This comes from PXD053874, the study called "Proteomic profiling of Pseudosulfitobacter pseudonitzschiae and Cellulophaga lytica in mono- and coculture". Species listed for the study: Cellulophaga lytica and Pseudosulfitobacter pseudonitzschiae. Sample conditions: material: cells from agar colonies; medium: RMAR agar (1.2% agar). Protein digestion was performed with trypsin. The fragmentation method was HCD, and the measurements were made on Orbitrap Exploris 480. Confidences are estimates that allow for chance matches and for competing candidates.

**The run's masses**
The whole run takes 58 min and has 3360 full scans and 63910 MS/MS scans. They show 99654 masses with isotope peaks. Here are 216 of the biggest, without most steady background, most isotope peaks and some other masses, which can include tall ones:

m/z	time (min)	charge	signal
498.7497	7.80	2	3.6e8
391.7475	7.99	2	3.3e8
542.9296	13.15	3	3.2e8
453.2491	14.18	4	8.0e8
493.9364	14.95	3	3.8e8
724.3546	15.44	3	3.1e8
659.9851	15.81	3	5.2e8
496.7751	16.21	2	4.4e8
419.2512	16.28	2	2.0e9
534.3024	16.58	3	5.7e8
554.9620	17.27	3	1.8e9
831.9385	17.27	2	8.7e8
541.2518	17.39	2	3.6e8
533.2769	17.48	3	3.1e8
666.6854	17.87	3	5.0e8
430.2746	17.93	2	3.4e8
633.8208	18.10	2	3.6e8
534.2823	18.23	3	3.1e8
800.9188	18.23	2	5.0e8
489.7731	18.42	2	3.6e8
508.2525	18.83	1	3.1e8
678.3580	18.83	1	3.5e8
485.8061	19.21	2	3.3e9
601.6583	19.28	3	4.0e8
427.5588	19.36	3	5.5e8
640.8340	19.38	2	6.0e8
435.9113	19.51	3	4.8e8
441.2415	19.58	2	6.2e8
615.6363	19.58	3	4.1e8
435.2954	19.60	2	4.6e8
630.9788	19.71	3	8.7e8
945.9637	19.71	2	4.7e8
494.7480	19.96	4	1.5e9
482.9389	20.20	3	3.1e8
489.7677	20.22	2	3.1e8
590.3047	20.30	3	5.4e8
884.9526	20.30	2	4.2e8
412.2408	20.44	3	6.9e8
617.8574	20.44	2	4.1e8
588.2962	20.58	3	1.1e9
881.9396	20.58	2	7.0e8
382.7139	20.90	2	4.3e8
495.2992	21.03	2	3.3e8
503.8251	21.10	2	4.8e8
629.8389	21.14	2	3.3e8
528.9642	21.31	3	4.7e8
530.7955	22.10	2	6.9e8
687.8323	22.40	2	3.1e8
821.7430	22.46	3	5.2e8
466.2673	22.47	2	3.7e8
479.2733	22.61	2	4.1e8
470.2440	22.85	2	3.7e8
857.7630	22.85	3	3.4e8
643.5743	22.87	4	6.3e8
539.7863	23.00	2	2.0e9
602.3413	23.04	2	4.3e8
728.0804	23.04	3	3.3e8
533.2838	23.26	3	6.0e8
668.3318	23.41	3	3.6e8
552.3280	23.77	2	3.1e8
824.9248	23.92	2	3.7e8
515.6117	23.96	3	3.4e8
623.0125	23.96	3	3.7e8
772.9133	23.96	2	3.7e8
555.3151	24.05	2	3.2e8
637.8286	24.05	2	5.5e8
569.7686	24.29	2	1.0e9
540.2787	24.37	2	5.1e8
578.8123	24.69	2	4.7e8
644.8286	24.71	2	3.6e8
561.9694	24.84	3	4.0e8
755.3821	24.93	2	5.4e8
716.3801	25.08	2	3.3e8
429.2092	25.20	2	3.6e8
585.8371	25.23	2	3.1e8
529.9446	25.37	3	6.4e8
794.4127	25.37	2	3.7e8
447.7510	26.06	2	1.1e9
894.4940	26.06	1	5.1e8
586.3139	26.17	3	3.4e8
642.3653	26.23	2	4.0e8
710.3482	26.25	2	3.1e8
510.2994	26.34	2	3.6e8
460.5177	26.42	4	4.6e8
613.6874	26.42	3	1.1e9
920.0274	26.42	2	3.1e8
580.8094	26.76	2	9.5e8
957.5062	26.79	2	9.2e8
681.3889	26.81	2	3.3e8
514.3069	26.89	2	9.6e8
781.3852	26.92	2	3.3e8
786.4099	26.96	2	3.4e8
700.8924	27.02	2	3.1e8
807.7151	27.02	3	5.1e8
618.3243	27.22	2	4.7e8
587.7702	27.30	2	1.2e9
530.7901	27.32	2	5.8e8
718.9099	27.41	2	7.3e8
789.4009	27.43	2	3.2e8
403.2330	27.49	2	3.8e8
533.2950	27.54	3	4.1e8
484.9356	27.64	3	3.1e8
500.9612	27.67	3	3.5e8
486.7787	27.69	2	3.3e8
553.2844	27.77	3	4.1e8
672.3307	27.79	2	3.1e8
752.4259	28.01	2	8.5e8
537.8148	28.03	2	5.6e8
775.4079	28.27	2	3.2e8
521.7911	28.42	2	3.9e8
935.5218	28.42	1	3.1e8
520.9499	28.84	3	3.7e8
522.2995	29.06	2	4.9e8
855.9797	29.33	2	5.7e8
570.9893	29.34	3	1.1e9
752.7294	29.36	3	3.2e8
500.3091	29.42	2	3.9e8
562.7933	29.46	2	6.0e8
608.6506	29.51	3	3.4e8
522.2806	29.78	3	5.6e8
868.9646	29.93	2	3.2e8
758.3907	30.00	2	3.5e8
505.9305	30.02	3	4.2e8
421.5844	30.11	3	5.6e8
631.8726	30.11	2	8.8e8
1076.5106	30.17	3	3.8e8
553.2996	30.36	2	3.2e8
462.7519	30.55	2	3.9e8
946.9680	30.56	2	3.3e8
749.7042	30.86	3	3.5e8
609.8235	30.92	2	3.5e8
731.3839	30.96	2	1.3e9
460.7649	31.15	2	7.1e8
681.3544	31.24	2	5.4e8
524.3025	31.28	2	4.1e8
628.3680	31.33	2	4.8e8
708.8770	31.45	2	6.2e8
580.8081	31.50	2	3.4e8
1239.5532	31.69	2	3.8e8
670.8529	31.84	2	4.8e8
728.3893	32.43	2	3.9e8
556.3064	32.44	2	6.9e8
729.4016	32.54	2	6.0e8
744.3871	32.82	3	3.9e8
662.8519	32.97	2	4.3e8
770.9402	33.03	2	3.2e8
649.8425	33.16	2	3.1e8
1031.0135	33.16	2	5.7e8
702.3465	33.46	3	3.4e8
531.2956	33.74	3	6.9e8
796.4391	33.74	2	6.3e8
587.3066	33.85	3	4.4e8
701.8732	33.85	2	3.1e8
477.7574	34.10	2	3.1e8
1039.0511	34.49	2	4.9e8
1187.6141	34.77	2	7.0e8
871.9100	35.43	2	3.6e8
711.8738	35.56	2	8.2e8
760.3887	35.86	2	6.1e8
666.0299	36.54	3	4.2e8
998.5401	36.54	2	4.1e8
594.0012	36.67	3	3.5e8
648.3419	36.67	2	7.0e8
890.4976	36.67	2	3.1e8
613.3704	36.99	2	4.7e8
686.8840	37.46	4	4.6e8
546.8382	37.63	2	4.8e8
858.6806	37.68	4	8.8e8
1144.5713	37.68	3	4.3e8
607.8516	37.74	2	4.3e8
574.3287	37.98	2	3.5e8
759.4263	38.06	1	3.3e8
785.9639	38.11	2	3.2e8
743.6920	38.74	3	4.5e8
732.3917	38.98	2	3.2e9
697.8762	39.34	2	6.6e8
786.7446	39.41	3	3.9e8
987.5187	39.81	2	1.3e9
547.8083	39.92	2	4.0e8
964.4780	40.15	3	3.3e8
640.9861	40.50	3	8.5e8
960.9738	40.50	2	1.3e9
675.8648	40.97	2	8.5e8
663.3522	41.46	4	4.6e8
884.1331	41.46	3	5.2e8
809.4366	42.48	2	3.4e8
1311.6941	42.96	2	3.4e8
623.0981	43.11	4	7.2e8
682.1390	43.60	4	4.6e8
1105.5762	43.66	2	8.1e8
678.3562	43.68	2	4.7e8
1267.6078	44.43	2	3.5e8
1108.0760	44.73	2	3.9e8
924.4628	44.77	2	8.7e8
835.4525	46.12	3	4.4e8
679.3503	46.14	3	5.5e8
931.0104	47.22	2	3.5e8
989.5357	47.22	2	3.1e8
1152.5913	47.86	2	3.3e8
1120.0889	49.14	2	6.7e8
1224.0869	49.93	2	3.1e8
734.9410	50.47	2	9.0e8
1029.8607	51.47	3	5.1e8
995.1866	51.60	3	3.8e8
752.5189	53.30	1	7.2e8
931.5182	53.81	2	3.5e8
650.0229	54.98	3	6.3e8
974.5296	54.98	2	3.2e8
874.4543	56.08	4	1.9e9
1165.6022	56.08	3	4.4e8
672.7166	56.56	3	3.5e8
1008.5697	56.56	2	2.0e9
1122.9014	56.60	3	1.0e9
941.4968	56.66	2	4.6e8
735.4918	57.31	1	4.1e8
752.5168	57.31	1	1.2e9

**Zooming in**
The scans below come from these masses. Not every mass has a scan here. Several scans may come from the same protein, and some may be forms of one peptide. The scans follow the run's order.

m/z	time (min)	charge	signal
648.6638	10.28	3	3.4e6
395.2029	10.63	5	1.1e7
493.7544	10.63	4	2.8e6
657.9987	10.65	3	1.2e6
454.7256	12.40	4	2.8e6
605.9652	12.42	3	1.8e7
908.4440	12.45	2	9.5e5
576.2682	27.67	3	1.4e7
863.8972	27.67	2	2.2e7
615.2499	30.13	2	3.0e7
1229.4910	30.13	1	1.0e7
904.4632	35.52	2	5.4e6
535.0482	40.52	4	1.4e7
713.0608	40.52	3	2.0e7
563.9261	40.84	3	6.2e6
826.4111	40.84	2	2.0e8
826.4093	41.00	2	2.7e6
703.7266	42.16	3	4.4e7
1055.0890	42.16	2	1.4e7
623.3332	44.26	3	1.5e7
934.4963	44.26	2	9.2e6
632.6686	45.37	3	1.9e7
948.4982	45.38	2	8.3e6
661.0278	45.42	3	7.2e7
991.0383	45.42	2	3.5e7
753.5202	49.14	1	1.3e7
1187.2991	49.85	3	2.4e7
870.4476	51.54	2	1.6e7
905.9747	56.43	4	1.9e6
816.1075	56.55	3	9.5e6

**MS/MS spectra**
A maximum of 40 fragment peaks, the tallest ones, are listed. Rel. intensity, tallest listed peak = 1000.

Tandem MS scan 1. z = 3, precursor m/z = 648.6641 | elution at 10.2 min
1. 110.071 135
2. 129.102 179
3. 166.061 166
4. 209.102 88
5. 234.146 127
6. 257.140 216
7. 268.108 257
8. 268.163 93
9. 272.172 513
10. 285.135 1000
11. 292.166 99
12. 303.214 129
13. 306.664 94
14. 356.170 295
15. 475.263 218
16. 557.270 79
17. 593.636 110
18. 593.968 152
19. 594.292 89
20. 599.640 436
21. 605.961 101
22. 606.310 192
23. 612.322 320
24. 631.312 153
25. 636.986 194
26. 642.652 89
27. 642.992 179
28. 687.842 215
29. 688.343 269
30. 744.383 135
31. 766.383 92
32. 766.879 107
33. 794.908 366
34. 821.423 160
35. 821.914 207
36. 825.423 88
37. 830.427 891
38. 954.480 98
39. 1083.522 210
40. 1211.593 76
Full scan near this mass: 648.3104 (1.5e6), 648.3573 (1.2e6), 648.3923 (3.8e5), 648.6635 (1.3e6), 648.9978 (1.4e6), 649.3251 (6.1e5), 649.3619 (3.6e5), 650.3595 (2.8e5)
Best hit: FHATIYKEENVHGDRK
Confidence: 99%
From: Gliding motility associated protein GldN (Celly_0756, F0RCB1)
Labelled peaks: immonium H 110.071 | y1-18 129.102 | int HA 209.102 | a2 257.140 | b2 285.135 | int YK 292.166 | y2 303.214 | y5^2 306.664 | b3 356.170 | y4 475.263 | y15^3 599.640 | y10^2 606.310 | y5 612.322 | prec-17^3 642.992 | y11^2 687.842 | y11^2+i 688.343 | y12^2 744.383 | y13^2 794.908 | y14-18^2 821.423 | y14-17^2 821.914 | y14^2 830.427 | y8 954.480 | y9 1083.522

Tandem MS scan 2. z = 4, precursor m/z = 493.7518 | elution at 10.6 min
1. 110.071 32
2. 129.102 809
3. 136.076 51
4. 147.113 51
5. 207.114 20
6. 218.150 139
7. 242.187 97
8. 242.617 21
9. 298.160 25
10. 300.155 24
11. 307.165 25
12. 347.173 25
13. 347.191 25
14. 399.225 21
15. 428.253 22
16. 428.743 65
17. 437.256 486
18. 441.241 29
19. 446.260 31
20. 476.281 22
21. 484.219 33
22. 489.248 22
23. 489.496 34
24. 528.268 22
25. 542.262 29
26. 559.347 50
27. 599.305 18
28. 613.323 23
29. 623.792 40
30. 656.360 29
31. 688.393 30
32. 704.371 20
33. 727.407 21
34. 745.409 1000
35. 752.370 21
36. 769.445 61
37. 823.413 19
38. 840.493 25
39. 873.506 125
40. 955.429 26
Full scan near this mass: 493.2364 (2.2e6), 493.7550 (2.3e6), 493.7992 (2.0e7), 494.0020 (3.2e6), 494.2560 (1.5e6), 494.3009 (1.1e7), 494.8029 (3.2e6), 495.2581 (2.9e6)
Best hit: RFHATIYKEENVHGDR
Confidence: 90%
From: Gliding motility associated protein GldN (Celly_0756, F0RCB1)
Labelled peaks: immonium H 110.071 | immonium Y 136.076 | y4^2 242.617 | b5-18^2 298.160 | b5^2 307.165 | y3 347.173 | b3 441.241 | y4 484.219 | prec-18^4 489.248 | prec-17^4 489.496 | y9^2 542.262 | b5 613.323 | y10^2 623.792 | y8 955.429
Likely co-fragmented peptide: IKGELVEAK/2 at m/z 493.80, with y1 147.113 | y2 218.150 | b2 242.187 | y3 347.191 | b4 428.253 | y4 446.260 | y5 559.347 | y6 688.393 | y7 745.409 | b7 769.445 | y8 873.506

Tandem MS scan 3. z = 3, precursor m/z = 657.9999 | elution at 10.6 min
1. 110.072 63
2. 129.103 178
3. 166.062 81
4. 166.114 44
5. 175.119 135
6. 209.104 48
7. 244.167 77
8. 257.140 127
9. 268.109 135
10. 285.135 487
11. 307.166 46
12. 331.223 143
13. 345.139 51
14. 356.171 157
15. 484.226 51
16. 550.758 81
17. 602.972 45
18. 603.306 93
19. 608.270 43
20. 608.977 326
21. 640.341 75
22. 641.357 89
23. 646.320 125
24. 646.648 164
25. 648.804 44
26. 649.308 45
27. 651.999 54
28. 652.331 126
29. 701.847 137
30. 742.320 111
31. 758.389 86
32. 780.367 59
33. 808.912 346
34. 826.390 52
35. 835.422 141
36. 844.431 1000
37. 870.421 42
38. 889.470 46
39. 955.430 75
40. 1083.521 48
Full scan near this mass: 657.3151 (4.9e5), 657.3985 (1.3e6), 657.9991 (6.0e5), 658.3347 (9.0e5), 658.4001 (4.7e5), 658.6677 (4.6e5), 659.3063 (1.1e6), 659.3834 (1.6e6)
Best hit: unassigned

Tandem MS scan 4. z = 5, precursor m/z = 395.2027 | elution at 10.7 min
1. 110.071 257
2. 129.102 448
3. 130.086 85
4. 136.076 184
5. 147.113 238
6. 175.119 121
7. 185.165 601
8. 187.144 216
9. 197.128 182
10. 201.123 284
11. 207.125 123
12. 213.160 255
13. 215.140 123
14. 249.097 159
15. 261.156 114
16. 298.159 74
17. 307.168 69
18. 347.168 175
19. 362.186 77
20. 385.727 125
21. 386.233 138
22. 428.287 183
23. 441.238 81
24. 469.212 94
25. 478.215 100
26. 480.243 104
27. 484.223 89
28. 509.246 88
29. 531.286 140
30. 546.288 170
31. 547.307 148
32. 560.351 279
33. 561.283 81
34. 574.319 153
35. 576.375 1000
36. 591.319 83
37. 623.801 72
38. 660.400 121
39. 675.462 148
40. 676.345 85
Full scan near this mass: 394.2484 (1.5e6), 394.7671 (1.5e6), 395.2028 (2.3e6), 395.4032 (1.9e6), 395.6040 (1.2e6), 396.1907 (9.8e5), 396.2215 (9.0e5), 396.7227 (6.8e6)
Same neutral mass as scan 2, in a different charge state and at about the same time. Recurring here: that scan's b3, b5^2, y3, y4 and y10^2.
Best hit: RFHATIYKEENVHGDR
Confidence: 90%
From: Gliding motility associated protein GldN (Celly_0756, F0RCB1)
Labelled peaks: immonium H 110.071 | immonium Y 136.076 | y1 175.119 | b5-18^2 298.159 | b5^2 307.168 | y3 347.168 | b3 441.238 | y8-18^2 469.212 | y8^2 478.215 | y4 484.223 | y10^2 623.801

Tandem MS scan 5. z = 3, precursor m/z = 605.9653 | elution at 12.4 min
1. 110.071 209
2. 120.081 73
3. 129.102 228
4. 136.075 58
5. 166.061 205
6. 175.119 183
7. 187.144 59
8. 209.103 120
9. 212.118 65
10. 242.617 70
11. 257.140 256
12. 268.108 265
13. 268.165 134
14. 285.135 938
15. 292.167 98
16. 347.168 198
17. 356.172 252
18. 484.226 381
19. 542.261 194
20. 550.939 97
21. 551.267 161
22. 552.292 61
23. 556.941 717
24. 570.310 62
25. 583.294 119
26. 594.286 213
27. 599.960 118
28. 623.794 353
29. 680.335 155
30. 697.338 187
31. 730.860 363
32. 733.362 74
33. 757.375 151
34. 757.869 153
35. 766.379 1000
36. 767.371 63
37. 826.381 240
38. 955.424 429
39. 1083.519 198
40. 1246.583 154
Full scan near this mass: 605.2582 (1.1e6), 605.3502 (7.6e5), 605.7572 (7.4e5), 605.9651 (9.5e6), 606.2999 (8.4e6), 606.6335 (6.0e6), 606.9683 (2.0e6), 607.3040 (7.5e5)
Compared with scan 1, this peptide measures about 128.10 Da lighter. Shared peaks include that scan's b2 and b3. Shifted by that mass, divided by the ion's charge: scan 1's y2 to 175.119 (y1 here), y4 to 347.168 (y3 here), y5 to 484.226 (y4 here), y5^2 to 242.617 (y4^2 here), y8 to 826.381 (y7 here).
Best hit: FHATIYKEENVHGDR
Confidence: 99%
From: Gliding motility associated protein GldN (Celly_0756, F0RCB1)
Labelled peaks: immonium H 110.071 | immonium F 120.081 | immonium Y 136.075 | y1 175.119 | int HA 209.103 | y4^2 242.617 | a2 257.140 | b2 285.135 | int YK 292.167 | y3 347.168 | b3 356.172 | y4 484.226 | y9^2 542.261 | b9-18^2 551.267 | b5-18 552.292 | y14^3 556.941 | b5 570.310 | y5 583.294 | prec-18^3 599.960 | y10^2 623.794 | y11^2 680.335 | y6 697.338 | y12^2 730.860 | b6 733.362 | y13-18^2 757.375 | y13-17^2 757.869 | y13^2 766.379 | y7 826.381 | y8 955.424 | y9 1083.519 | y10 1246.583

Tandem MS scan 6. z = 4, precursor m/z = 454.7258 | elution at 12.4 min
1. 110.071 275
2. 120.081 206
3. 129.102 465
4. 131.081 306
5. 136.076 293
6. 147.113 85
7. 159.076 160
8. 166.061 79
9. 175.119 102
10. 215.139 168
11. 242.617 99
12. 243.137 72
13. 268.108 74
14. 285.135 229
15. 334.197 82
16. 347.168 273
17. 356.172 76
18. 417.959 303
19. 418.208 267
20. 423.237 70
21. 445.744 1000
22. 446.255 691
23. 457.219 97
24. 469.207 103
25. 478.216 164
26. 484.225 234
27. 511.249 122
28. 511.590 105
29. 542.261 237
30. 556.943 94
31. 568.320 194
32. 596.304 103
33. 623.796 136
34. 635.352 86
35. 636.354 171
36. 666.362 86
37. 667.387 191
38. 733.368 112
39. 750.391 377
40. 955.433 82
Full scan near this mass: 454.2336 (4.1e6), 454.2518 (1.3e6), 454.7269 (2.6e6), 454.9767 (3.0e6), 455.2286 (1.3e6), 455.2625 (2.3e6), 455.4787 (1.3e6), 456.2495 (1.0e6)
The same neutral mass as scan 5, in a different charge state and at about the same time. The peaks in common include that scan's y1, y3, y4, y4^2, y8, y9^2, y10^2 and y14^3.
Best hit: FHATIYKEENVHGDR
Confidence: 99%
From: Gliding motility associated protein GldN (Celly_0756, F0RCB1)
Labelled peaks: immonium H 110.071 | immonium F 120.081 | immonium Y 136.076 | y1 175.119 | y4^2 242.617 | b2 285.135 | y3 347.168 | b3 356.172 | y14^4 417.959 | y14^4+i 418.208 | int HATI 423.237 | b4 457.219 | y8-18^2 469.207 | y8^2 478.216 | y4 484.225 | y9^2 542.261 | y14^3 556.943 | y10^2 623.796 | b6 733.368 | y8 955.433

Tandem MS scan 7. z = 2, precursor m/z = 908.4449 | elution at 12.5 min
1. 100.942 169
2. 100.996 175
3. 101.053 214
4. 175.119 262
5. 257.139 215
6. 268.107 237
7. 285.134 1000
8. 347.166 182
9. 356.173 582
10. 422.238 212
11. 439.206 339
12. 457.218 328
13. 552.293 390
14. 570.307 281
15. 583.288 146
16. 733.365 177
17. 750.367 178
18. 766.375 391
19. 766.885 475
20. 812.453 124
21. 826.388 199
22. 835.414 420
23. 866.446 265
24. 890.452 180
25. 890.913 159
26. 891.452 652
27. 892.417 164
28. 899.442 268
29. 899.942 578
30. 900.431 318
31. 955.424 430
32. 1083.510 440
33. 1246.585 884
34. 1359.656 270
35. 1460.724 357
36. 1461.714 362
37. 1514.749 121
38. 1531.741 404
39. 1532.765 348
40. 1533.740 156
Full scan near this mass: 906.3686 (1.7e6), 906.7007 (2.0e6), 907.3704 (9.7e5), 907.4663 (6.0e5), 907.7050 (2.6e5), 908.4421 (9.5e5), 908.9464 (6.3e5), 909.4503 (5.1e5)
The same neutral mass as scan 6, at another charge and at about the same time. Recurring here: that scan's b2, b3, b4, b6, y1, y3 and y8.
Best hit: FHATIYKEENVHGDR
Confidence: 99%
From: Gliding motility associated protein GldN (Celly_0756, F0RCB1)
Labelled peaks: y1 175.119 | a2 257.139 | b2 285.134 | y3 347.166 | b3 356.173 | b7-18^2 422.238 | b4-18 439.206 | b4 457.218 | b5-18 552.293 | b5 570.307 | y5 583.288 | b6 733.365 | y13^2 766.375 | y7 826.388 | prec-18^2 899.442 | prec-17^2 899.942 | y8 955.424 | y9 1083.510 | y10 1246.585 | y11 1359.656 | y12 1460.724 | y13-17 1514.749 | y13 1531.741

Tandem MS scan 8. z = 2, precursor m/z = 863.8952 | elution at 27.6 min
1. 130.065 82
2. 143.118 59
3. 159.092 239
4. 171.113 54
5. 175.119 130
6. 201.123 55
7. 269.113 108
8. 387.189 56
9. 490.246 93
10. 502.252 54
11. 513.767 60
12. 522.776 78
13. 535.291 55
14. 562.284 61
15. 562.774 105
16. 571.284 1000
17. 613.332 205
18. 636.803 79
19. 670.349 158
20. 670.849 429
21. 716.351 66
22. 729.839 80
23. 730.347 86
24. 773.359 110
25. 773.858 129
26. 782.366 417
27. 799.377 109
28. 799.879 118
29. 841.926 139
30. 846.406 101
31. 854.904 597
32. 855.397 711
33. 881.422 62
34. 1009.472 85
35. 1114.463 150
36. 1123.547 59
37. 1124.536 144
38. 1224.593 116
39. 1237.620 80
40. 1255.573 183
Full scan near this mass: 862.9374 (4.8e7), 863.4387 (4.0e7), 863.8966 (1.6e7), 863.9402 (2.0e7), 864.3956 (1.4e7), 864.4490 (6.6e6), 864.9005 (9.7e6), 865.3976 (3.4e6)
Best hit: EVIRDREQDMWSY
Confidence: 99%
From: Gliding motility associated protein GldN (Celly_0756, F0RCB1)
Labelled peaks: immonium W 159.092 | a2 201.123 | y2 269.113 | b8^2 513.767 | b9-18^2 562.284 | b9-17^2 562.774 | b9^2 571.284 | b5 613.332 | b10^2 636.803 | b11^2 729.839 | b11^2+i 730.347 | b12^2 773.359 | b12^2+i 773.858 | y12^2 799.377 | y12^2+i 799.879 | y8 1114.463 | b9-18 1123.547 | b9-17 1124.536 | b10-17 1255.573

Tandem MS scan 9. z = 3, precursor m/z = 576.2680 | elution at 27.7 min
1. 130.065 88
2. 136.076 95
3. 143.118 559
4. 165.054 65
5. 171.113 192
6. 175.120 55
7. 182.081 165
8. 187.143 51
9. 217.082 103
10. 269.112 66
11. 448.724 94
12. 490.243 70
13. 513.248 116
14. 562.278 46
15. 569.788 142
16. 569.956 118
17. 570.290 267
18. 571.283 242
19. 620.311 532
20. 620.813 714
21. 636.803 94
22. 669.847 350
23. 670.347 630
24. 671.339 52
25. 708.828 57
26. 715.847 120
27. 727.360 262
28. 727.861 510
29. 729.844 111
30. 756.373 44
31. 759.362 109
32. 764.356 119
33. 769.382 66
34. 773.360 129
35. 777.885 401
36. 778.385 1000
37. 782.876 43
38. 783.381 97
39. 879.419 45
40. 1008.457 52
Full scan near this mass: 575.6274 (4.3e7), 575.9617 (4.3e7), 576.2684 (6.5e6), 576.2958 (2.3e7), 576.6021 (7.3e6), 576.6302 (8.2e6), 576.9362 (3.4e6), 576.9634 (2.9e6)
The same neutral mass as scan 8, in a different charge state and at about the same time. Shared peaks include scan 8's b9^2, b10^2, b11^2, b12^2 and y2.
Best hit: EVIRDREQDMWSY
Confidence: 90%
From: Gliding motility associated protein GldN (Celly_0756, F0RCB1)
Labelled peaks: immonium Y 136.076 | y1 182.081 | y2 269.112 | b9-18^2 562.278 | b9^2 571.283 | b10^2 636.803 | b11^2 729.844 | b12-18^2 764.356 | b12^2 773.360

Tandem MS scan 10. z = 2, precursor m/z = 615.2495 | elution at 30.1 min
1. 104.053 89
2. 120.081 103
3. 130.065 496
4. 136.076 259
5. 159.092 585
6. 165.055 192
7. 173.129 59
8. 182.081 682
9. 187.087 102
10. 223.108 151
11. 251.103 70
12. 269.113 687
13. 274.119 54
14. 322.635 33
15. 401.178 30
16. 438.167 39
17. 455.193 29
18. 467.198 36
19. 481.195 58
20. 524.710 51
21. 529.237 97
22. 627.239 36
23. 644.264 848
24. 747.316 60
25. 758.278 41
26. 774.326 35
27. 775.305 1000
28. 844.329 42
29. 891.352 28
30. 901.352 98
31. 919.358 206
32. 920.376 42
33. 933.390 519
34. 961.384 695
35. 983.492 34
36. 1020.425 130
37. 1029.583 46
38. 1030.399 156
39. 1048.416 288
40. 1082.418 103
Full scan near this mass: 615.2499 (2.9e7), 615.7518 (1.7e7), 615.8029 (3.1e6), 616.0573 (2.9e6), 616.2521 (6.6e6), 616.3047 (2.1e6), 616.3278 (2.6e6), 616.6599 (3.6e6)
Compared with scan 8, this peptide measures about 497.29 Da lighter. Shared peaks include scan 8's y2. Moved by the same mass, divided by the ion's charge: scan 8's b9^2 to 322.635 (b5^2 here), b11^2 to 481.195 (b7^2 here), b12^2 to 524.710 (b8^2 here).
Best hit: DREQDMWSY
Confidence: 99%
From: Gliding motility associated protein GldN (Celly_0756, F0RCB1)
Labelled peaks: immonium M 104.053 | immonium Y 136.076 | immonium W 159.092 | y1 182.081 | y2-18 251.103 | y2 269.113 | int WS 274.119 | b5^2 322.635 | b3 401.178 | y3 455.193 | b7^2 481.195 | b8^2 524.710 | b4 529.237 | b5-17 627.239 | b5 644.264 | b6-17 758.278 | b6 775.305 | a7 933.390 | b7 961.384 | a8 1020.425 | b8-18 1030.399 | b8 1048.416

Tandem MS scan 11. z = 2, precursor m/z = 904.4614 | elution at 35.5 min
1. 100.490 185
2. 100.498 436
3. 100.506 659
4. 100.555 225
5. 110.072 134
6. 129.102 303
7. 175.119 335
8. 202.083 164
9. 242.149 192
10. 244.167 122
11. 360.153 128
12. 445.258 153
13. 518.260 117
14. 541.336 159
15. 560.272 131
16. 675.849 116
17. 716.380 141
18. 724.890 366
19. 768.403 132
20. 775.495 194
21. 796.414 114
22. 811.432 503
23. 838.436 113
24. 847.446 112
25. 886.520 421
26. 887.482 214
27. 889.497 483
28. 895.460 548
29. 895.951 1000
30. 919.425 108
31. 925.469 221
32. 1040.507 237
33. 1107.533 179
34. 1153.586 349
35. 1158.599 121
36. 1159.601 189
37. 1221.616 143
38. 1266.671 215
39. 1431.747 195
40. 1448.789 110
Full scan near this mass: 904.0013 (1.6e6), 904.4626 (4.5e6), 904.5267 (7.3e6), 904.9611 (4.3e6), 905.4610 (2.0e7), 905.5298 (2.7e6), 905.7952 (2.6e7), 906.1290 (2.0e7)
Best hit: NSASPISFDMLLNSRR
Confidence: 90%
From: Gliding motility associated protein GldN (Celly_0756, F0RCB1)
Labelled peaks: y1 175.119 | b2 202.083 | b4 360.153 | int PISFD 560.272 | y12-17^2 716.380 | y12^2 724.890 | y13^2 768.403 | y15-18^2 838.436 | y15^2 847.446 | y7 889.497 | prec-18^2 895.460 | prec-17^2 895.951 | b9 919.425 | y10-17 1221.616 | y12-17 1431.747 | y12 1448.789
Likely co-fragmented peptide: VSIQLIIDNPPVAEGNK/2 at m/z 904.00, with y5 518.260 | b5 541.336 | y8 811.432 | y10 1040.507 | y11 1153.586 | y12 1266.671

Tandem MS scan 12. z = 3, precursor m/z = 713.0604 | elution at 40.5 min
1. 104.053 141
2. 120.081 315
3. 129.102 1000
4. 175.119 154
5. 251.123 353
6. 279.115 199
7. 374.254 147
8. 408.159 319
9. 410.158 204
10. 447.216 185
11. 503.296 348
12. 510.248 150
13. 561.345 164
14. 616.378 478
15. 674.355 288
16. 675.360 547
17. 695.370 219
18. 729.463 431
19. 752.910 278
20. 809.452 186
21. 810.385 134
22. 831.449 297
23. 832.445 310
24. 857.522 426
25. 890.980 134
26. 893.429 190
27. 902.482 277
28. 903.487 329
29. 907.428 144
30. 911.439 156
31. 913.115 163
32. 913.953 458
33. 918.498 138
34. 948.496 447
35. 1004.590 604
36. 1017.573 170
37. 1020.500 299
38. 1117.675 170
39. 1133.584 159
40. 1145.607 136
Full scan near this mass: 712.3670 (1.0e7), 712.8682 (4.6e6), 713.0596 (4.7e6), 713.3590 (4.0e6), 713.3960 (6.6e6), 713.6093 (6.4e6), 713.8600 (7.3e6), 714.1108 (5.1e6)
Best hit: IKDYISDNALFQLLEAKR
Confidence: 99%
From: Gliding motility associated protein GldN (Celly_0756, F0RCB1)
Labelled peaks: immonium F 120.081 | y1 175.119 | y3 374.254 | y4 503.296 | y5 616.378 | y6 729.463 | y13^2 752.910 | y14^2 809.452 | y7 857.522 | y15^2 890.980 | y16^2 948.496 | y8 1004.590 | b9 1020.500 | y9 1117.675 | b10 1133.584

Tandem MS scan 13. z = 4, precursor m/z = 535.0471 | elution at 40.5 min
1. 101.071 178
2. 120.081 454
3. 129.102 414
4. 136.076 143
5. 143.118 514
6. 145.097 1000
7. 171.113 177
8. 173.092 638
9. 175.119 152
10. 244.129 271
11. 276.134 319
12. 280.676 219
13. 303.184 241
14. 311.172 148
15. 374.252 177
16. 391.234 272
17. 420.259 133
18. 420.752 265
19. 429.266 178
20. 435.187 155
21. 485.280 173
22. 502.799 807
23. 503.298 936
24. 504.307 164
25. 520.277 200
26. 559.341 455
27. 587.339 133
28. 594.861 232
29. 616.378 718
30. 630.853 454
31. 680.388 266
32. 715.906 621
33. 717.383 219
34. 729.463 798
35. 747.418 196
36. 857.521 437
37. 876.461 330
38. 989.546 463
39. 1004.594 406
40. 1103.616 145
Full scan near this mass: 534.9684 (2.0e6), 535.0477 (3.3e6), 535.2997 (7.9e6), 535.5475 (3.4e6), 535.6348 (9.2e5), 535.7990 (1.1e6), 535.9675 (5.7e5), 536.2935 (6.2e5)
Same neutral mass as scan 12, at another charge and at about the same time. The peaks in common include scan 12's y1, y3, y4, y5, y6, y7 and y8.
Best hit: IKDYISDNALFQLLEAKR
Confidence: 99%
From: Gliding motility associated protein GldN (Celly_0756, F0RCB1)
Labelled peaks: immonium Q 101.071 | immonium F 120.081 | immonium Y 136.076 | y1 175.119 | int KD 244.129 | int FQ 276.134 | y3 374.252 | y7-18^2 420.259 | y7-17^2 420.752 | y7^2 429.266 | y4-18 485.280 | y8^2 502.799 | y4 503.298 | b4 520.277 | y9^2 559.341 | y10^2 594.861 | y5 616.378 | y6 729.463 | y7 857.521 | y8 1004.594

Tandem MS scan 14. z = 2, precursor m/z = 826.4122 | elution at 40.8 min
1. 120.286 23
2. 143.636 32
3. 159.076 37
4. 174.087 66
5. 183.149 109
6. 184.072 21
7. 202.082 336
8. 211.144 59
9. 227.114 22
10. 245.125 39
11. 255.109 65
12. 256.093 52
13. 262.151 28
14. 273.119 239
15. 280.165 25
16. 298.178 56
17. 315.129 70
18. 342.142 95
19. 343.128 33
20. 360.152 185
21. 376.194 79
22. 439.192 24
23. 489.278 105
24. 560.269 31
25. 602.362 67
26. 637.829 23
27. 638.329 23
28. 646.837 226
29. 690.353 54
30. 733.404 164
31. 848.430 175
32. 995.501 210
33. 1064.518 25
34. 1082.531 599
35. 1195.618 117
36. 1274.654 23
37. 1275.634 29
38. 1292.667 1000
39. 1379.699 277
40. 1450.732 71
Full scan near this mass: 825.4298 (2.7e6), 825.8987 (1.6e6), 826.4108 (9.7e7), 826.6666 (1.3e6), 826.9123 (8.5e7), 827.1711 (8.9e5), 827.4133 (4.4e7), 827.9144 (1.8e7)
Relative to scan 11, this peptide measures about 156.10 Da lighter. Recurring here: that scan's b2 and b4. Shifted by that mass, divided by the ion's charge: that scan's y7 to 733.404 (y6 here), y12 to 1292.667 (y11 here), y12^2 to 646.837 (y11^2 here), y13^2 to 690.353 (y12^2 here).
Best hit: NSASPISFDMLLNSR
Confidence: 99%
From: Gliding motility associated protein GldN (Celly_0756, F0RCB1)
Labelled peaks: int SA 159.076 | a2 174.087 | int PI-28 183.149 | b2-18 184.072 | b2 202.082 | int PI 211.144 | a3 245.125 | b3-18 255.109 | b3-17 256.093 | y2 262.151 | b3 273.119 | int SPI-18 280.165 | int SPI 298.178 | b4-18 342.142 | b4-17 343.128 | b4 360.152 | y3 376.194 | b5-18 439.192 | y4 489.278 | int PISFD 560.269 | y5 602.362 | y11-18^2 637.829 | y11-17^2 638.329 | y11^2 646.837 | y12^2 690.353 | y6 733.404 | y7 848.430 | y8 995.501 | y9-18 1064.518 | y9 1082.531 | y10 1195.618 | y11-18 1274.654 | y11-17 1275.634 | y11 1292.667 | y12 1379.699 | y13 1450.732

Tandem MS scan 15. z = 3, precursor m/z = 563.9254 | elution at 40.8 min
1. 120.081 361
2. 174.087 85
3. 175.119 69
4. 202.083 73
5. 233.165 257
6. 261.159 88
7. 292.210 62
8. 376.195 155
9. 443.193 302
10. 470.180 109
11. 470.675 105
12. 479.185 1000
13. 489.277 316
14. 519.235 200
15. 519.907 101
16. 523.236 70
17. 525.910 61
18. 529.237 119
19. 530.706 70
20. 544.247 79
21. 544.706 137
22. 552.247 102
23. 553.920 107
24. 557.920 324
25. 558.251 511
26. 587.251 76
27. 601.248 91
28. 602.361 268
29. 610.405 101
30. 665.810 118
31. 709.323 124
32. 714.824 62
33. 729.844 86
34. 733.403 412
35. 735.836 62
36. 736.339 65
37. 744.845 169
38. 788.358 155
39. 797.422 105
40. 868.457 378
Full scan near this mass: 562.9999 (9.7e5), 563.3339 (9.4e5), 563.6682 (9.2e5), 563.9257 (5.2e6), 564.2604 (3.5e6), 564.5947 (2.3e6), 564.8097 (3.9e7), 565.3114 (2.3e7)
Against scan 14, the neutral mass is about 37.94 Da heavier. Recurring here: scan 14's b2, y3, y4, y5 and y6. Shifted by that mass, divided by the ion's charge: that scan's y11^2 to 665.810, y12^2 to 709.323.
Best hit: NSASPISFDMLLNSR, carrying a calcium ion in place of two protons (+37.947 Da) at an undetermined site
Confidence: 90%
From: Gliding motility associated protein GldN (Celly_0756, F0RCB1)
Labelled peaks: immonium F 120.081 | a2 174.087 | y1 175.119 | b2 202.083 | y3 376.195 | y4 489.277 | y14^3 525.910 | prec-18^3 557.920 | prec-17^3 558.251 | y5 602.361 | y11^2 665.810 | y12^2 709.323 | y6 733.403 | y13-18^2 735.836 | y13-18^2+i 736.339 | y13^2 744.845 | y14^2 788.358

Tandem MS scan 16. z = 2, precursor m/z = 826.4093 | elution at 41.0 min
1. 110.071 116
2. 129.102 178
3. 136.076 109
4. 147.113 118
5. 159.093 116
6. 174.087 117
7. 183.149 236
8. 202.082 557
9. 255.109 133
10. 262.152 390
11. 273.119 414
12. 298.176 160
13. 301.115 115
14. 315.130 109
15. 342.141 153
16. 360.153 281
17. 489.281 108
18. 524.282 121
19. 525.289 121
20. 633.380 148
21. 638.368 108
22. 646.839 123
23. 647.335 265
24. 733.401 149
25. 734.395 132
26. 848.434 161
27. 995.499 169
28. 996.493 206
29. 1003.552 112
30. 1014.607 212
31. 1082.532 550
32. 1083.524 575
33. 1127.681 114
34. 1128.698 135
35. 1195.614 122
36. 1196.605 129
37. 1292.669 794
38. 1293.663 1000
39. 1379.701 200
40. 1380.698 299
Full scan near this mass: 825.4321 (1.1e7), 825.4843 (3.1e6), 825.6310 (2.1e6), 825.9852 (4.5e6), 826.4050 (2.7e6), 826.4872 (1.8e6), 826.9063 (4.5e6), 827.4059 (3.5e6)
The same precursor as scan 14 and at about the same time. Shared peaks include scan 14's y6, y7, y8, y9, y10, y11, y11^2 and y12.
Best hit: NSASPISFDMLLNSR
Confidence: 99%
From: Gliding motility associated protein GldN (Celly_0756, F0RCB1)
Labelled peaks: a2 174.087 | b2 202.082 | b3-18 255.109 | y2 262.152 | b3 273.119 | int SPI 298.176 | b4-18 342.141 | b4 360.153 | y4 489.281 | y11^2 646.839 | y6 733.401 | y7 848.434 | y8 995.499 | y9 1082.532 | y10 1195.614 | y11 1292.669 | y11+i 1293.663 | y12 1379.701 | y12+i 1380.698

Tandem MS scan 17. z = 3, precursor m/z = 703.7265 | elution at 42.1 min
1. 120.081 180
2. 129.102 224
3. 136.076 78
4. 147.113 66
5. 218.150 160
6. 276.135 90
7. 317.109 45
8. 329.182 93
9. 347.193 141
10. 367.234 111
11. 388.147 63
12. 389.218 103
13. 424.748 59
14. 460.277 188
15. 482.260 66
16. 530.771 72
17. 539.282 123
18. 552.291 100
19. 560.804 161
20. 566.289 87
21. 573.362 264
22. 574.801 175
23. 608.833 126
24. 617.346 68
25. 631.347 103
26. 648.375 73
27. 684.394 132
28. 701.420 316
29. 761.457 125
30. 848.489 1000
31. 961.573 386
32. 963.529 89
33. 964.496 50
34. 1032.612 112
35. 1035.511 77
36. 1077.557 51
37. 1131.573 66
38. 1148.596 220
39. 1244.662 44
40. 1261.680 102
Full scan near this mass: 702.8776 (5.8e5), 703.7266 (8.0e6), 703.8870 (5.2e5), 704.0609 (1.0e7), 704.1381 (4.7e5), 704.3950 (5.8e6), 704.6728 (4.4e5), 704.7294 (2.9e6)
Best hit: KIKDYISDNALFQLLEAK
Confidence: 99%
From: Gliding motility associated protein GldN (Celly_0756, F0RCB1)
Labelled peaks: immonium F 120.081 | y1-18 129.102 | immonium Y 136.076 | y1 147.113 | y2 218.150 | int FQ 276.135 | int SDN 317.109 | y3-18 329.182 | y3 347.193 | int SDNA 388.147 | int LFQ 389.218 | b7^2 424.748 | y4 460.277 | b8^2 482.260 | b9-17^2 530.771 | b9^2 539.282 | b10-17^2 566.289 | y5 573.362 | b10^2 574.801 | b11^2 631.347 | b5 648.375 | y6-17 684.394 | y6 701.420 | b6 761.457 | b7 848.489 | y8 961.573 | y9 1032.612 | b9 1077.557 | b10-17 1131.573 | b10 1148.596 | b11-17 1244.662 | b11 1261.680

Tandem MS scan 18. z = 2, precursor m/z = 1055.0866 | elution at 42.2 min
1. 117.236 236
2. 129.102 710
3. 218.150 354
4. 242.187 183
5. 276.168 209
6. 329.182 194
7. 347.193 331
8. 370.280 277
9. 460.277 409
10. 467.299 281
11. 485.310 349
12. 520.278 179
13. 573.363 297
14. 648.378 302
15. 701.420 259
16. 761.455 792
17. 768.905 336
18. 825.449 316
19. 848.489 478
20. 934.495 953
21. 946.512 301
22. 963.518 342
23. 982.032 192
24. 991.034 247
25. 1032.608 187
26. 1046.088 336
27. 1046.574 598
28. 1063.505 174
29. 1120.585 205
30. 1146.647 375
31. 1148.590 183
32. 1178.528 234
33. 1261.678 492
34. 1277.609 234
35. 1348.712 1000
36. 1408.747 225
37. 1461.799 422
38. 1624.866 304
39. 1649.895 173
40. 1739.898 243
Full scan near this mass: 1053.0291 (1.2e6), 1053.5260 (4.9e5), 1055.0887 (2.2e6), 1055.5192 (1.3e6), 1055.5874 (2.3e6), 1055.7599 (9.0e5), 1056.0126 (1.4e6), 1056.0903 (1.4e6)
Same neutral mass as scan 17, in a different charge state and at about the same time. Shared peaks include scan 17's b10, b11, y2, y3, y4, y5, y6 and y9.
Best hit: KIKDYISDNALFQLLEAK
Confidence: 99%
From: Gliding motility associated protein GldN (Celly_0756, F0RCB1)
Labelled peaks: y1-18 129.102 | y2 218.150 | b2 242.187 | y3-18 329.182 | y3 347.193 | b3 370.280 | y4 460.277 | b4-18 467.299 | b4 485.310 | int IKDY 520.278 | y5 573.363 | b5 648.378 | y6 701.420 | b6 761.455 | b13^2 768.905 | b14^2 825.449 | b7 848.489 | y16^2 934.495 | b16^2 946.512 | b8 963.518 | b17^2 982.032 | y17^2 991.034 | y9 1032.608 | prec-18^2 1046.088 | prec-17^2 1046.574 | y10 1146.647 | b10 1148.590 | b11 1261.678 | y12 1348.712 | b12 1408.747 | y13 1461.799 | y14 1624.866 | b14 1649.895 | y15 1739.898

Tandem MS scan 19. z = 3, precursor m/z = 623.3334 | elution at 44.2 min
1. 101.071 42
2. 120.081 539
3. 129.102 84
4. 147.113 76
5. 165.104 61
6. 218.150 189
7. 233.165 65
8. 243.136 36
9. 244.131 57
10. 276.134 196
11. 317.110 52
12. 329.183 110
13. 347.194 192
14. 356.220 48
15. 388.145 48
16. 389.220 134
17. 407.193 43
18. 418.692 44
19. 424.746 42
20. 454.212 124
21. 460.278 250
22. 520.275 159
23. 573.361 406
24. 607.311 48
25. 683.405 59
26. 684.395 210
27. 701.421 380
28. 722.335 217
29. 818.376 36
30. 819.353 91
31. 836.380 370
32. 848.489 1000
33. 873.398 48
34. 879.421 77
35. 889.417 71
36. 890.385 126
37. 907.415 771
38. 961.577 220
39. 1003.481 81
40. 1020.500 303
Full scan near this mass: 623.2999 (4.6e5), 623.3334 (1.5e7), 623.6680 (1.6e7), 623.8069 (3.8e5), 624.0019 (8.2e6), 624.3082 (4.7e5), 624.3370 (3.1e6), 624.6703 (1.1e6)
Against scan 17, the neutral mass is about 241.18 Da lighter. Shared peaks include that scan's y1, y2, y3, y4, y5, y6 and y8. Moved by the same mass, divided by the ion's charge: that scan's b5 to 407.193 (b3 here), b6 to 520.275 (b4 here), b7 to 607.311 (b5 here), b9 to 836.380 (b7 here), b9^2 to 418.692 (b7^2 here).
Best hit: KDYISDNALFQLLEAK
Confidence: 99%
From: Gliding motility associated protein GldN (Celly_0756, F0RCB1)
Labelled peaks: immonium Q 101.071 | immonium F 120.081 | y1-18 129.102 | y1 147.113 | y2 218.150 | int LE 243.136 | b2 244.131 | int FQ 276.134 | int SDN 317.110 | y3-18 329.183 | y3 347.194 | int LLE 356.220 | int SDNA 388.145 | int LFQ 389.220 | b3 407.193 | b7^2 418.692 | y7^2 424.746 | b8^2 454.212 | y4 460.278 | b4 520.275 | y5 573.361 | b5 607.311 | y6-18 683.405 | y6-17 684.395 | y6 701.421 | b6 722.335 | b7-18 818.376 | b7-17 819.353 | b7 836.380 | y7 848.489 | a8 879.421 | b8-17 890.385 | b8 907.415 | y8 961.577 | b9-17 1003.481 | b9 1020.500

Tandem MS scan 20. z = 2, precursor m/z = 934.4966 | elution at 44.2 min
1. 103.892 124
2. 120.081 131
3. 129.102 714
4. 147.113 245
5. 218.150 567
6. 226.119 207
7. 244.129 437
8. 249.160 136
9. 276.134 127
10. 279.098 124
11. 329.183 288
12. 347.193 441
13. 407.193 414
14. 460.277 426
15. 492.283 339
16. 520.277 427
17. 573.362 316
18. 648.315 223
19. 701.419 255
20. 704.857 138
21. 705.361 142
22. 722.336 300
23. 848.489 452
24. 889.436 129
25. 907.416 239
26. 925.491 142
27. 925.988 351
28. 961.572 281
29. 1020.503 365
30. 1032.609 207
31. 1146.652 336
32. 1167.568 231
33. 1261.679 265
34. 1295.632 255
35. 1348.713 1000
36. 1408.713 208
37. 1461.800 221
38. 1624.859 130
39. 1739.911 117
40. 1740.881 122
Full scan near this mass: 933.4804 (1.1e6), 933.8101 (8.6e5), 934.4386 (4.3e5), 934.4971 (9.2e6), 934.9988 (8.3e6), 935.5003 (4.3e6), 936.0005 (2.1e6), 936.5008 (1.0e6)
Same neutral mass as scan 19, at another charge and at about the same time. Shared peaks include that scan's y1, y2, y3, y4, y5, y6, y7 and y8.
Best hit: KDYISDNALFQLLEAK
Confidence: 99%
From: Gliding motility associated protein GldN (Celly_0756, F0RCB1)
Labelled peaks: immonium F 120.081 | y1-18 129.102 | y1 147.113 | y2 218.150 | b2-18 226.119 | b2 244.129 | int FQ 276.134 | int DY 279.098 | y3-18 329.183 | y3 347.193 | b3 407.193 | y4 460.277 | a4 492.283 | b4 520.277 | y5 573.362 | b11^2 648.315 | y6 701.419 | b12^2 704.857 | b12^2+i 705.361 | b6 722.336 | y7 848.489 | b8 907.416 | prec-18^2 925.491 | prec-17^2 925.988 | y8 961.572 | b9 1020.503 | y9 1032.609 | y10 1146.652 | b10 1167.568 | y11 1261.679 | b11 1295.632 | y12 1348.713 | b12 1408.713 | y13 1461.800 | y14 1624.859

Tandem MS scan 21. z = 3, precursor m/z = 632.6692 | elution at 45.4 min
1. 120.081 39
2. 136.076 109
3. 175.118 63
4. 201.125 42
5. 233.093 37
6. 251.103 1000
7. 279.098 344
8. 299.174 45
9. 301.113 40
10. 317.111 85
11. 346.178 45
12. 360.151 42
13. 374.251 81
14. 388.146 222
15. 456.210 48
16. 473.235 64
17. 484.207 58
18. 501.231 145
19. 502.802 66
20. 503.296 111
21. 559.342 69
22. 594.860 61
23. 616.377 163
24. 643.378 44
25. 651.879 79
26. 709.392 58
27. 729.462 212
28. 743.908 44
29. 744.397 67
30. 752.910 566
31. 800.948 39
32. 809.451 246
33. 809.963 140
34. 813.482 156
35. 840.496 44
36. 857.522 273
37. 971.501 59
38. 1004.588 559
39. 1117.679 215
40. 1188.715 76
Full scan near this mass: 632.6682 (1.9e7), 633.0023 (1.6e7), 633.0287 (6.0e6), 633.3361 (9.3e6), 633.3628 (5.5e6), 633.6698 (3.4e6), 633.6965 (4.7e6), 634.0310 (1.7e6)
Relative to scan 13, the neutral mass is about 241.17 Da lighter. The peaks in common include that scan's y4, y5, y6, y7, y8, y8^2, y9^2 and y10^2. Shifted by that mass: that scan's b4 to 279.098 (b2 here).
Best hit: DYISDNALFQLLEAKR
Confidence: 99%
From: Gliding motility associated protein GldN (Celly_0756, F0RCB1)
Labelled peaks: immonium F 120.081 | immonium Y 136.076 | y1 175.118 | int IS 201.125 | a2 251.103 | b2 279.098 | int DNA 301.113 | int SDN 317.111 | y3 374.251 | int SDNA 388.146 | y8^2 502.802 | y4 503.296 | y9^2 559.342 | y10^2 594.860 | y5 616.377 | y11^2 651.879 | y12^2 709.392 | y6 729.462 | y13-18^2 743.908 | y13-17^2 744.397 | y13^2 752.910 | y14-17^2 800.948 | y14^2 809.451 | y7-17 840.496 | y7 857.522 | y8 1004.588 | y9 1117.679 | y10 1188.715

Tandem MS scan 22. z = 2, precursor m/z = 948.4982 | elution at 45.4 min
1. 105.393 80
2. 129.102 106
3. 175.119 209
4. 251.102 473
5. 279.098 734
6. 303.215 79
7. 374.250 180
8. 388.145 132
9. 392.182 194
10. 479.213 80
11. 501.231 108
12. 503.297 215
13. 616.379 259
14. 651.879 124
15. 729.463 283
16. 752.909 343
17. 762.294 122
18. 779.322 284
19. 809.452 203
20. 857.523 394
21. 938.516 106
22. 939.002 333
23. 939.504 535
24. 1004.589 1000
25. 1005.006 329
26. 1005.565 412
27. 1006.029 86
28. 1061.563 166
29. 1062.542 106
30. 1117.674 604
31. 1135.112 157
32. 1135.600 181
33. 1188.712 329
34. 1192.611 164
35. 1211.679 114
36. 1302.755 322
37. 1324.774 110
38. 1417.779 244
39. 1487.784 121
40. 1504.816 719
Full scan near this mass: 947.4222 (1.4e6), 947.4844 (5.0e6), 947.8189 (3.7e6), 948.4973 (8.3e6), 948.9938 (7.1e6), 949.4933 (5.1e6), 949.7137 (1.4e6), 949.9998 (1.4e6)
Same neutral mass as scan 21, in a different charge state and at about the same time. The peaks in common include scan 21's y6, y7, y8, y9, y10, y11^2, y13^2 and y14^2.
Best hit: DYISDNALFQLLEAKR
Confidence: 99%
From: Gliding motility associated protein GldN (Celly_0756, F0RCB1)
Labelled peaks: y1 175.119 | a2 251.102 | b2 279.098 | y2 303.215 | y3 374.250 | int SDNA 388.145 | b3 392.182 | b4 479.213 | y4 503.297 | y5 616.379 | y11^2 651.879 | y6 729.463 | y13^2 752.909 | b7-17 762.294 | b7 779.322 | y14^2 809.452 | y7 857.523 | y8 1004.589 | y9 1117.674 | y10 1188.712 | y11 1302.755 | y12 1417.779 | y13-17 1487.784 | y13 1504.816

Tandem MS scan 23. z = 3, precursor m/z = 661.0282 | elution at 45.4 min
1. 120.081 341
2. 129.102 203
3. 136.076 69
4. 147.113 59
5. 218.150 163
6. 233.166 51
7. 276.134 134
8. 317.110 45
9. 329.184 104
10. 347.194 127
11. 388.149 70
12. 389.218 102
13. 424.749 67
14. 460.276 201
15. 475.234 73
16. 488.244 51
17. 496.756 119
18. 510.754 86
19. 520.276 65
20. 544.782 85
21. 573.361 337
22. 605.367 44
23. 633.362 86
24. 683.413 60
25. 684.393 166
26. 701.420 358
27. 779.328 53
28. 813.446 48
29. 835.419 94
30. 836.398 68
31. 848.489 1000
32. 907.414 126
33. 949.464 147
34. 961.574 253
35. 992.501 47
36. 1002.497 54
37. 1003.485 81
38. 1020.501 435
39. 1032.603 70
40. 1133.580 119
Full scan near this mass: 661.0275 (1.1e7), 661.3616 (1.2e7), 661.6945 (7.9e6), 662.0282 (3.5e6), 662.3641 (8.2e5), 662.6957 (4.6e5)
Compared with scan 20, the neutral mass is about 113.08 Da heavier. Shared peaks include that scan's y2, y3, y4, y5, y6, y7, y8 and y9. Moved by the same mass: that scan's b3 to 520.276 (b4 here), b4 to 633.362 (b5 here), b6 to 835.419 (b7 here), b8 to 1020.501 (b9 here), b9 to 1133.580 (b10 here).
Best hit: IKDYISDNALFQLLEAK
Confidence: 99%
From: Gliding motility associated protein GldN (Celly_0756, F0RCB1)
Labelled peaks: immonium F 120.081 | y1-18 129.102 | immonium Y 136.076 | y1 147.113 | y2 218.150 | int FQ 276.134 | int SDN 317.110 | y3-18 329.184 | y3 347.194 | int SDNA 388.149 | int LFQ 389.218 | y7^2 424.749 | y4 460.276 | b8^2 475.234 | b9^2 510.754 | b4 520.276 | y5 573.361 | a5 605.367 | b5 633.362 | y6-18 683.413 | y6-17 684.393 | y6 701.420 | b7 835.419 | y7 848.489 | b8 949.464 | y8 961.574 | a9 992.501 | b9-18 1002.497 | b9 1020.501 | y9 1032.603 | b10 1133.580

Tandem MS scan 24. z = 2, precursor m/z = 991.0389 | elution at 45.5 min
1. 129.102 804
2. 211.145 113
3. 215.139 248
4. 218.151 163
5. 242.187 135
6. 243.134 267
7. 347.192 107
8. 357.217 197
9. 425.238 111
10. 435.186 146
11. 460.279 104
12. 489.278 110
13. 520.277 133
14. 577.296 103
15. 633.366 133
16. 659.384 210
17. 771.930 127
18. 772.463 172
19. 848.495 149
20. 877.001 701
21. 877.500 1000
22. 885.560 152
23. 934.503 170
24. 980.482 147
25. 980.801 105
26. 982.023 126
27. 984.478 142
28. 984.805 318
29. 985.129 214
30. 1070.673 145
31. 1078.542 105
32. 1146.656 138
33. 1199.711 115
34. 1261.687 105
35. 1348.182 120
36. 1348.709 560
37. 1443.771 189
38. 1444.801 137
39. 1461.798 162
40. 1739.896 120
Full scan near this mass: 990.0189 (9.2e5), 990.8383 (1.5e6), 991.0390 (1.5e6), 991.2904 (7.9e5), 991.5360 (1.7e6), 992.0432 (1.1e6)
The same neutral mass as scan 23, at another charge and at about the same time. The peaks in common include scan 23's b4, b5, y2, y3, y4 and y7.
Best hit: IKDYISDNALFQLLEAK
Confidence: 99%
From: Gliding motility associated protein GldN (Celly_0756, F0RCB1)
Labelled peaks: y1-18 129.102 | y2 218.151 | b2 242.187 | y3 347.192 | b3 357.217 | y4 460.279 | b4 520.277 | b5 633.366 | y7 848.495 | y16^2 934.503 | prec-18^2 982.023 | y10 1146.656 | y11 1261.687 | y12 1348.709 | y13-18 1443.771 | y13 1461.798 | y15 1739.896

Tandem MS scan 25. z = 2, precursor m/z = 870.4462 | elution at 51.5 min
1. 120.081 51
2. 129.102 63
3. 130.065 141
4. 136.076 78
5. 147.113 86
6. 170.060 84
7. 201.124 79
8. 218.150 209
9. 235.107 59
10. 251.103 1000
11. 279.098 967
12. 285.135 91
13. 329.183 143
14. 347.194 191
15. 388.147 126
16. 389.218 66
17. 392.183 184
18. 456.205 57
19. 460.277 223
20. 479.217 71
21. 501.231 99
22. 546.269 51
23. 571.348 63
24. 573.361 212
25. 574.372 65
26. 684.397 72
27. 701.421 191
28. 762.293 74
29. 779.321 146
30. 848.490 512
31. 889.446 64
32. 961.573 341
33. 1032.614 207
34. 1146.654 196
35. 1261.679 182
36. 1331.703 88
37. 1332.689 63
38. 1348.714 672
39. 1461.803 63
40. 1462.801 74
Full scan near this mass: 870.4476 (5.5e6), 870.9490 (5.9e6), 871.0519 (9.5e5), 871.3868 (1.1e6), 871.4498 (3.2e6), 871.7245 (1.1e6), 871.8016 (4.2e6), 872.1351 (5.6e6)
Against scan 19, the neutral mass is about 128.10 Da lighter. The peaks in common include scan 19's y1, y2, y3, y4, y5, y6, y7 and y8. Shifted by that mass: scan 19's b3 to 279.098 (b2 here), b4 to 392.183 (b3 here), b5 to 479.217 (b4 here), b8 to 779.321 (b7 here).
Best hit: DYISDNALFQLLEAK
Confidence: 99%
From: Gliding motility associated protein GldN (Celly_0756, F0RCB1)
Labelled peaks: immonium F 120.081 | y1-18 129.102 | immonium Y 136.076 | y1 147.113 | y2-17 201.124 | y2 218.150 | a2 251.103 | b2 279.098 | y3-18 329.183 | y3 347.194 | int SDNA 388.147 | int LFQ 389.218 | b3 392.183 | y4 460.277 | b4 479.217 | y5 573.361 | y6-17 684.397 | y6 701.421 | b7-17 762.293 | b7 779.321 | y7 848.490 | y8 961.573 | y9 1032.614 | y10 1146.654 | y11 1261.679 | y12-17 1331.703 | y12 1348.714 | y13 1461.803 | y13+i 1462.801

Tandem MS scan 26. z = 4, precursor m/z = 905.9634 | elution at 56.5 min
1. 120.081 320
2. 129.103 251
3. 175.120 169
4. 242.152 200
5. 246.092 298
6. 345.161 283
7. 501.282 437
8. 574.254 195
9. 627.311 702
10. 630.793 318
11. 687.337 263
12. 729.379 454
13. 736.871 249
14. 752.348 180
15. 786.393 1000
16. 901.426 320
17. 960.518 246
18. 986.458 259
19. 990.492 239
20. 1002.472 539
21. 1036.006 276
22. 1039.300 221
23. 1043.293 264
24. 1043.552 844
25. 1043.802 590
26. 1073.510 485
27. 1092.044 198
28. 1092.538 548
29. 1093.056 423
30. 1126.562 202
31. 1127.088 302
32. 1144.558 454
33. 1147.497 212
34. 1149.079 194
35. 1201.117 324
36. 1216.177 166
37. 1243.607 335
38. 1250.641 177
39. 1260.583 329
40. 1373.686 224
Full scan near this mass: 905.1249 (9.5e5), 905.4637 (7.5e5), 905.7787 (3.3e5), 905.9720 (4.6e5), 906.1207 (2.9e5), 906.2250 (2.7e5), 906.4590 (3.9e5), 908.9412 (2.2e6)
Best hit: no peptide assigned
A peptide near this m/z would explain some peaks: NMVTGAAQMDGAILVVAATDGPMPQTR/3 at m/z 905.78, with y1 175.120 | b2 246.092 | b3 345.161 | y7 786.393 | y8 901.426 | y9 1002.472 | y10 1073.510 | y12 1243.607

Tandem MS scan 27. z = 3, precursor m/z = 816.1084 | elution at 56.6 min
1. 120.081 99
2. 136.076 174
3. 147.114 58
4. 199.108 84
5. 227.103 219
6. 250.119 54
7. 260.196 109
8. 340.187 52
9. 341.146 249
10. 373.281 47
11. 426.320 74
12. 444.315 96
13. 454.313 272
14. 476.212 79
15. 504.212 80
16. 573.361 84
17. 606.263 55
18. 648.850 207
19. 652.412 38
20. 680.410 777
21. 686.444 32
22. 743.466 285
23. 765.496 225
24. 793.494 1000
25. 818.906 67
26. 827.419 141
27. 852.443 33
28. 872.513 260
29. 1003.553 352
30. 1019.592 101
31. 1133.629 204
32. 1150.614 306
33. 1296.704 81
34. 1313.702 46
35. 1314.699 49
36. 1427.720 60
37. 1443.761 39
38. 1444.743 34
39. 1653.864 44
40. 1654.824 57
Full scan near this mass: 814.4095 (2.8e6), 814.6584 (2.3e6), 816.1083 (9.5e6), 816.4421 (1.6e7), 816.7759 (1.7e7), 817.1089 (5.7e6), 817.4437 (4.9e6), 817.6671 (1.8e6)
Best hit: none found

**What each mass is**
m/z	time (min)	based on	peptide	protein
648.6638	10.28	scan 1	FHATIYKEENVHGDRK	Gliding motility associated protein GldN (F0RCB1)
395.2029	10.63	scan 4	RFHATIYKEENVHGDR	Gliding motility associated protein GldN (F0RCB1)
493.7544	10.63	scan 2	RFHATIYKEENVHGDR	Gliding motility associated protein GldN (F0RCB1)
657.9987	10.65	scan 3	unassigned	-
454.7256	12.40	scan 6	FHATIYKEENVHGDR	Gliding motility associated protein GldN (F0RCB1)
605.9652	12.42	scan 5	FHATIYKEENVHGDR	Gliding motility associated protein GldN (F0RCB1)
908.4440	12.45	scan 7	FHATIYKEENVHGDR	Gliding motility associated protein GldN (F0RCB1)
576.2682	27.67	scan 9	EVIRDREQDMWSY	Gliding motility associated protein GldN (F0RCB1)
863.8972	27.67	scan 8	EVIRDREQDMWSY	Gliding motility associated protein GldN (F0RCB1)
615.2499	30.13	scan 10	DREQDMWSY	Gliding motility associated protein GldN (F0RCB1)
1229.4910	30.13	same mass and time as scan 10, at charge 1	DREQDMWSY	Gliding motility associated protein GldN (F0RCB1)
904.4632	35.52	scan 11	NSASPISFDMLLNSRR	Gliding motility associated protein GldN (F0RCB1)
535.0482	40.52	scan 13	IKDYISDNALFQLLEAKR	Gliding motility associated protein GldN (F0RCB1)
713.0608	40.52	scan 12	IKDYISDNALFQLLEAKR	Gliding motility associated protein GldN (F0RCB1)
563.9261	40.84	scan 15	NSASPISFDMLLNSR with a calcium ion in place of two protons (+37.947 Da) (unlocalised)	Gliding motility associated protein GldN (F0RCB1)
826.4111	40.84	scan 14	NSASPISFDMLLNSR	Gliding motility associated protein GldN (F0RCB1)
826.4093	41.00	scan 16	NSASPISFDMLLNSR	Gliding motility associated protein GldN (F0RCB1)
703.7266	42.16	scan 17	KIKDYISDNALFQLLEAK	Gliding motility associated protein GldN (F0RCB1)
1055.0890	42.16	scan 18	KIKDYISDNALFQLLEAK	Gliding motility associated protein GldN (F0RCB1)
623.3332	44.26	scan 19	KDYISDNALFQLLEAK	Gliding motility associated protein GldN (F0RCB1)
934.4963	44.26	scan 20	KDYISDNALFQLLEAK	Gliding motility associated protein GldN (F0RCB1)
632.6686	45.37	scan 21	DYISDNALFQLLEAKR	Gliding motility associated protein GldN (F0RCB1)
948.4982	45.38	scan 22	DYISDNALFQLLEAKR	Gliding motility associated protein GldN (F0RCB1)
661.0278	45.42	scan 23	IKDYISDNALFQLLEAK	Gliding motility associated protein GldN (F0RCB1)
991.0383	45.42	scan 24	IKDYISDNALFQLLEAK	Gliding motility associated protein GldN (F0RCB1)
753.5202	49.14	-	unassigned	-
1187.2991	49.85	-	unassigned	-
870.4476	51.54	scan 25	DYISDNALFQLLEAK	Gliding motility associated protein GldN (F0RCB1)
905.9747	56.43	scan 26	unassigned	-
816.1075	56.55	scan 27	unassigned	-

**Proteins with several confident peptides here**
- Scans 1, 2, 4, 5, 6, 7, 8, 9, 10, 11, 12, 13, 14, 15, 16, 17, 18, 19, 20, 21, 22, 23, 24 and 25: 13 peptides of Gliding motility associated protein GldN (Celly_0756, F0RCB1). These scans cover residues 236-285 and 288-300 of its 300 residues.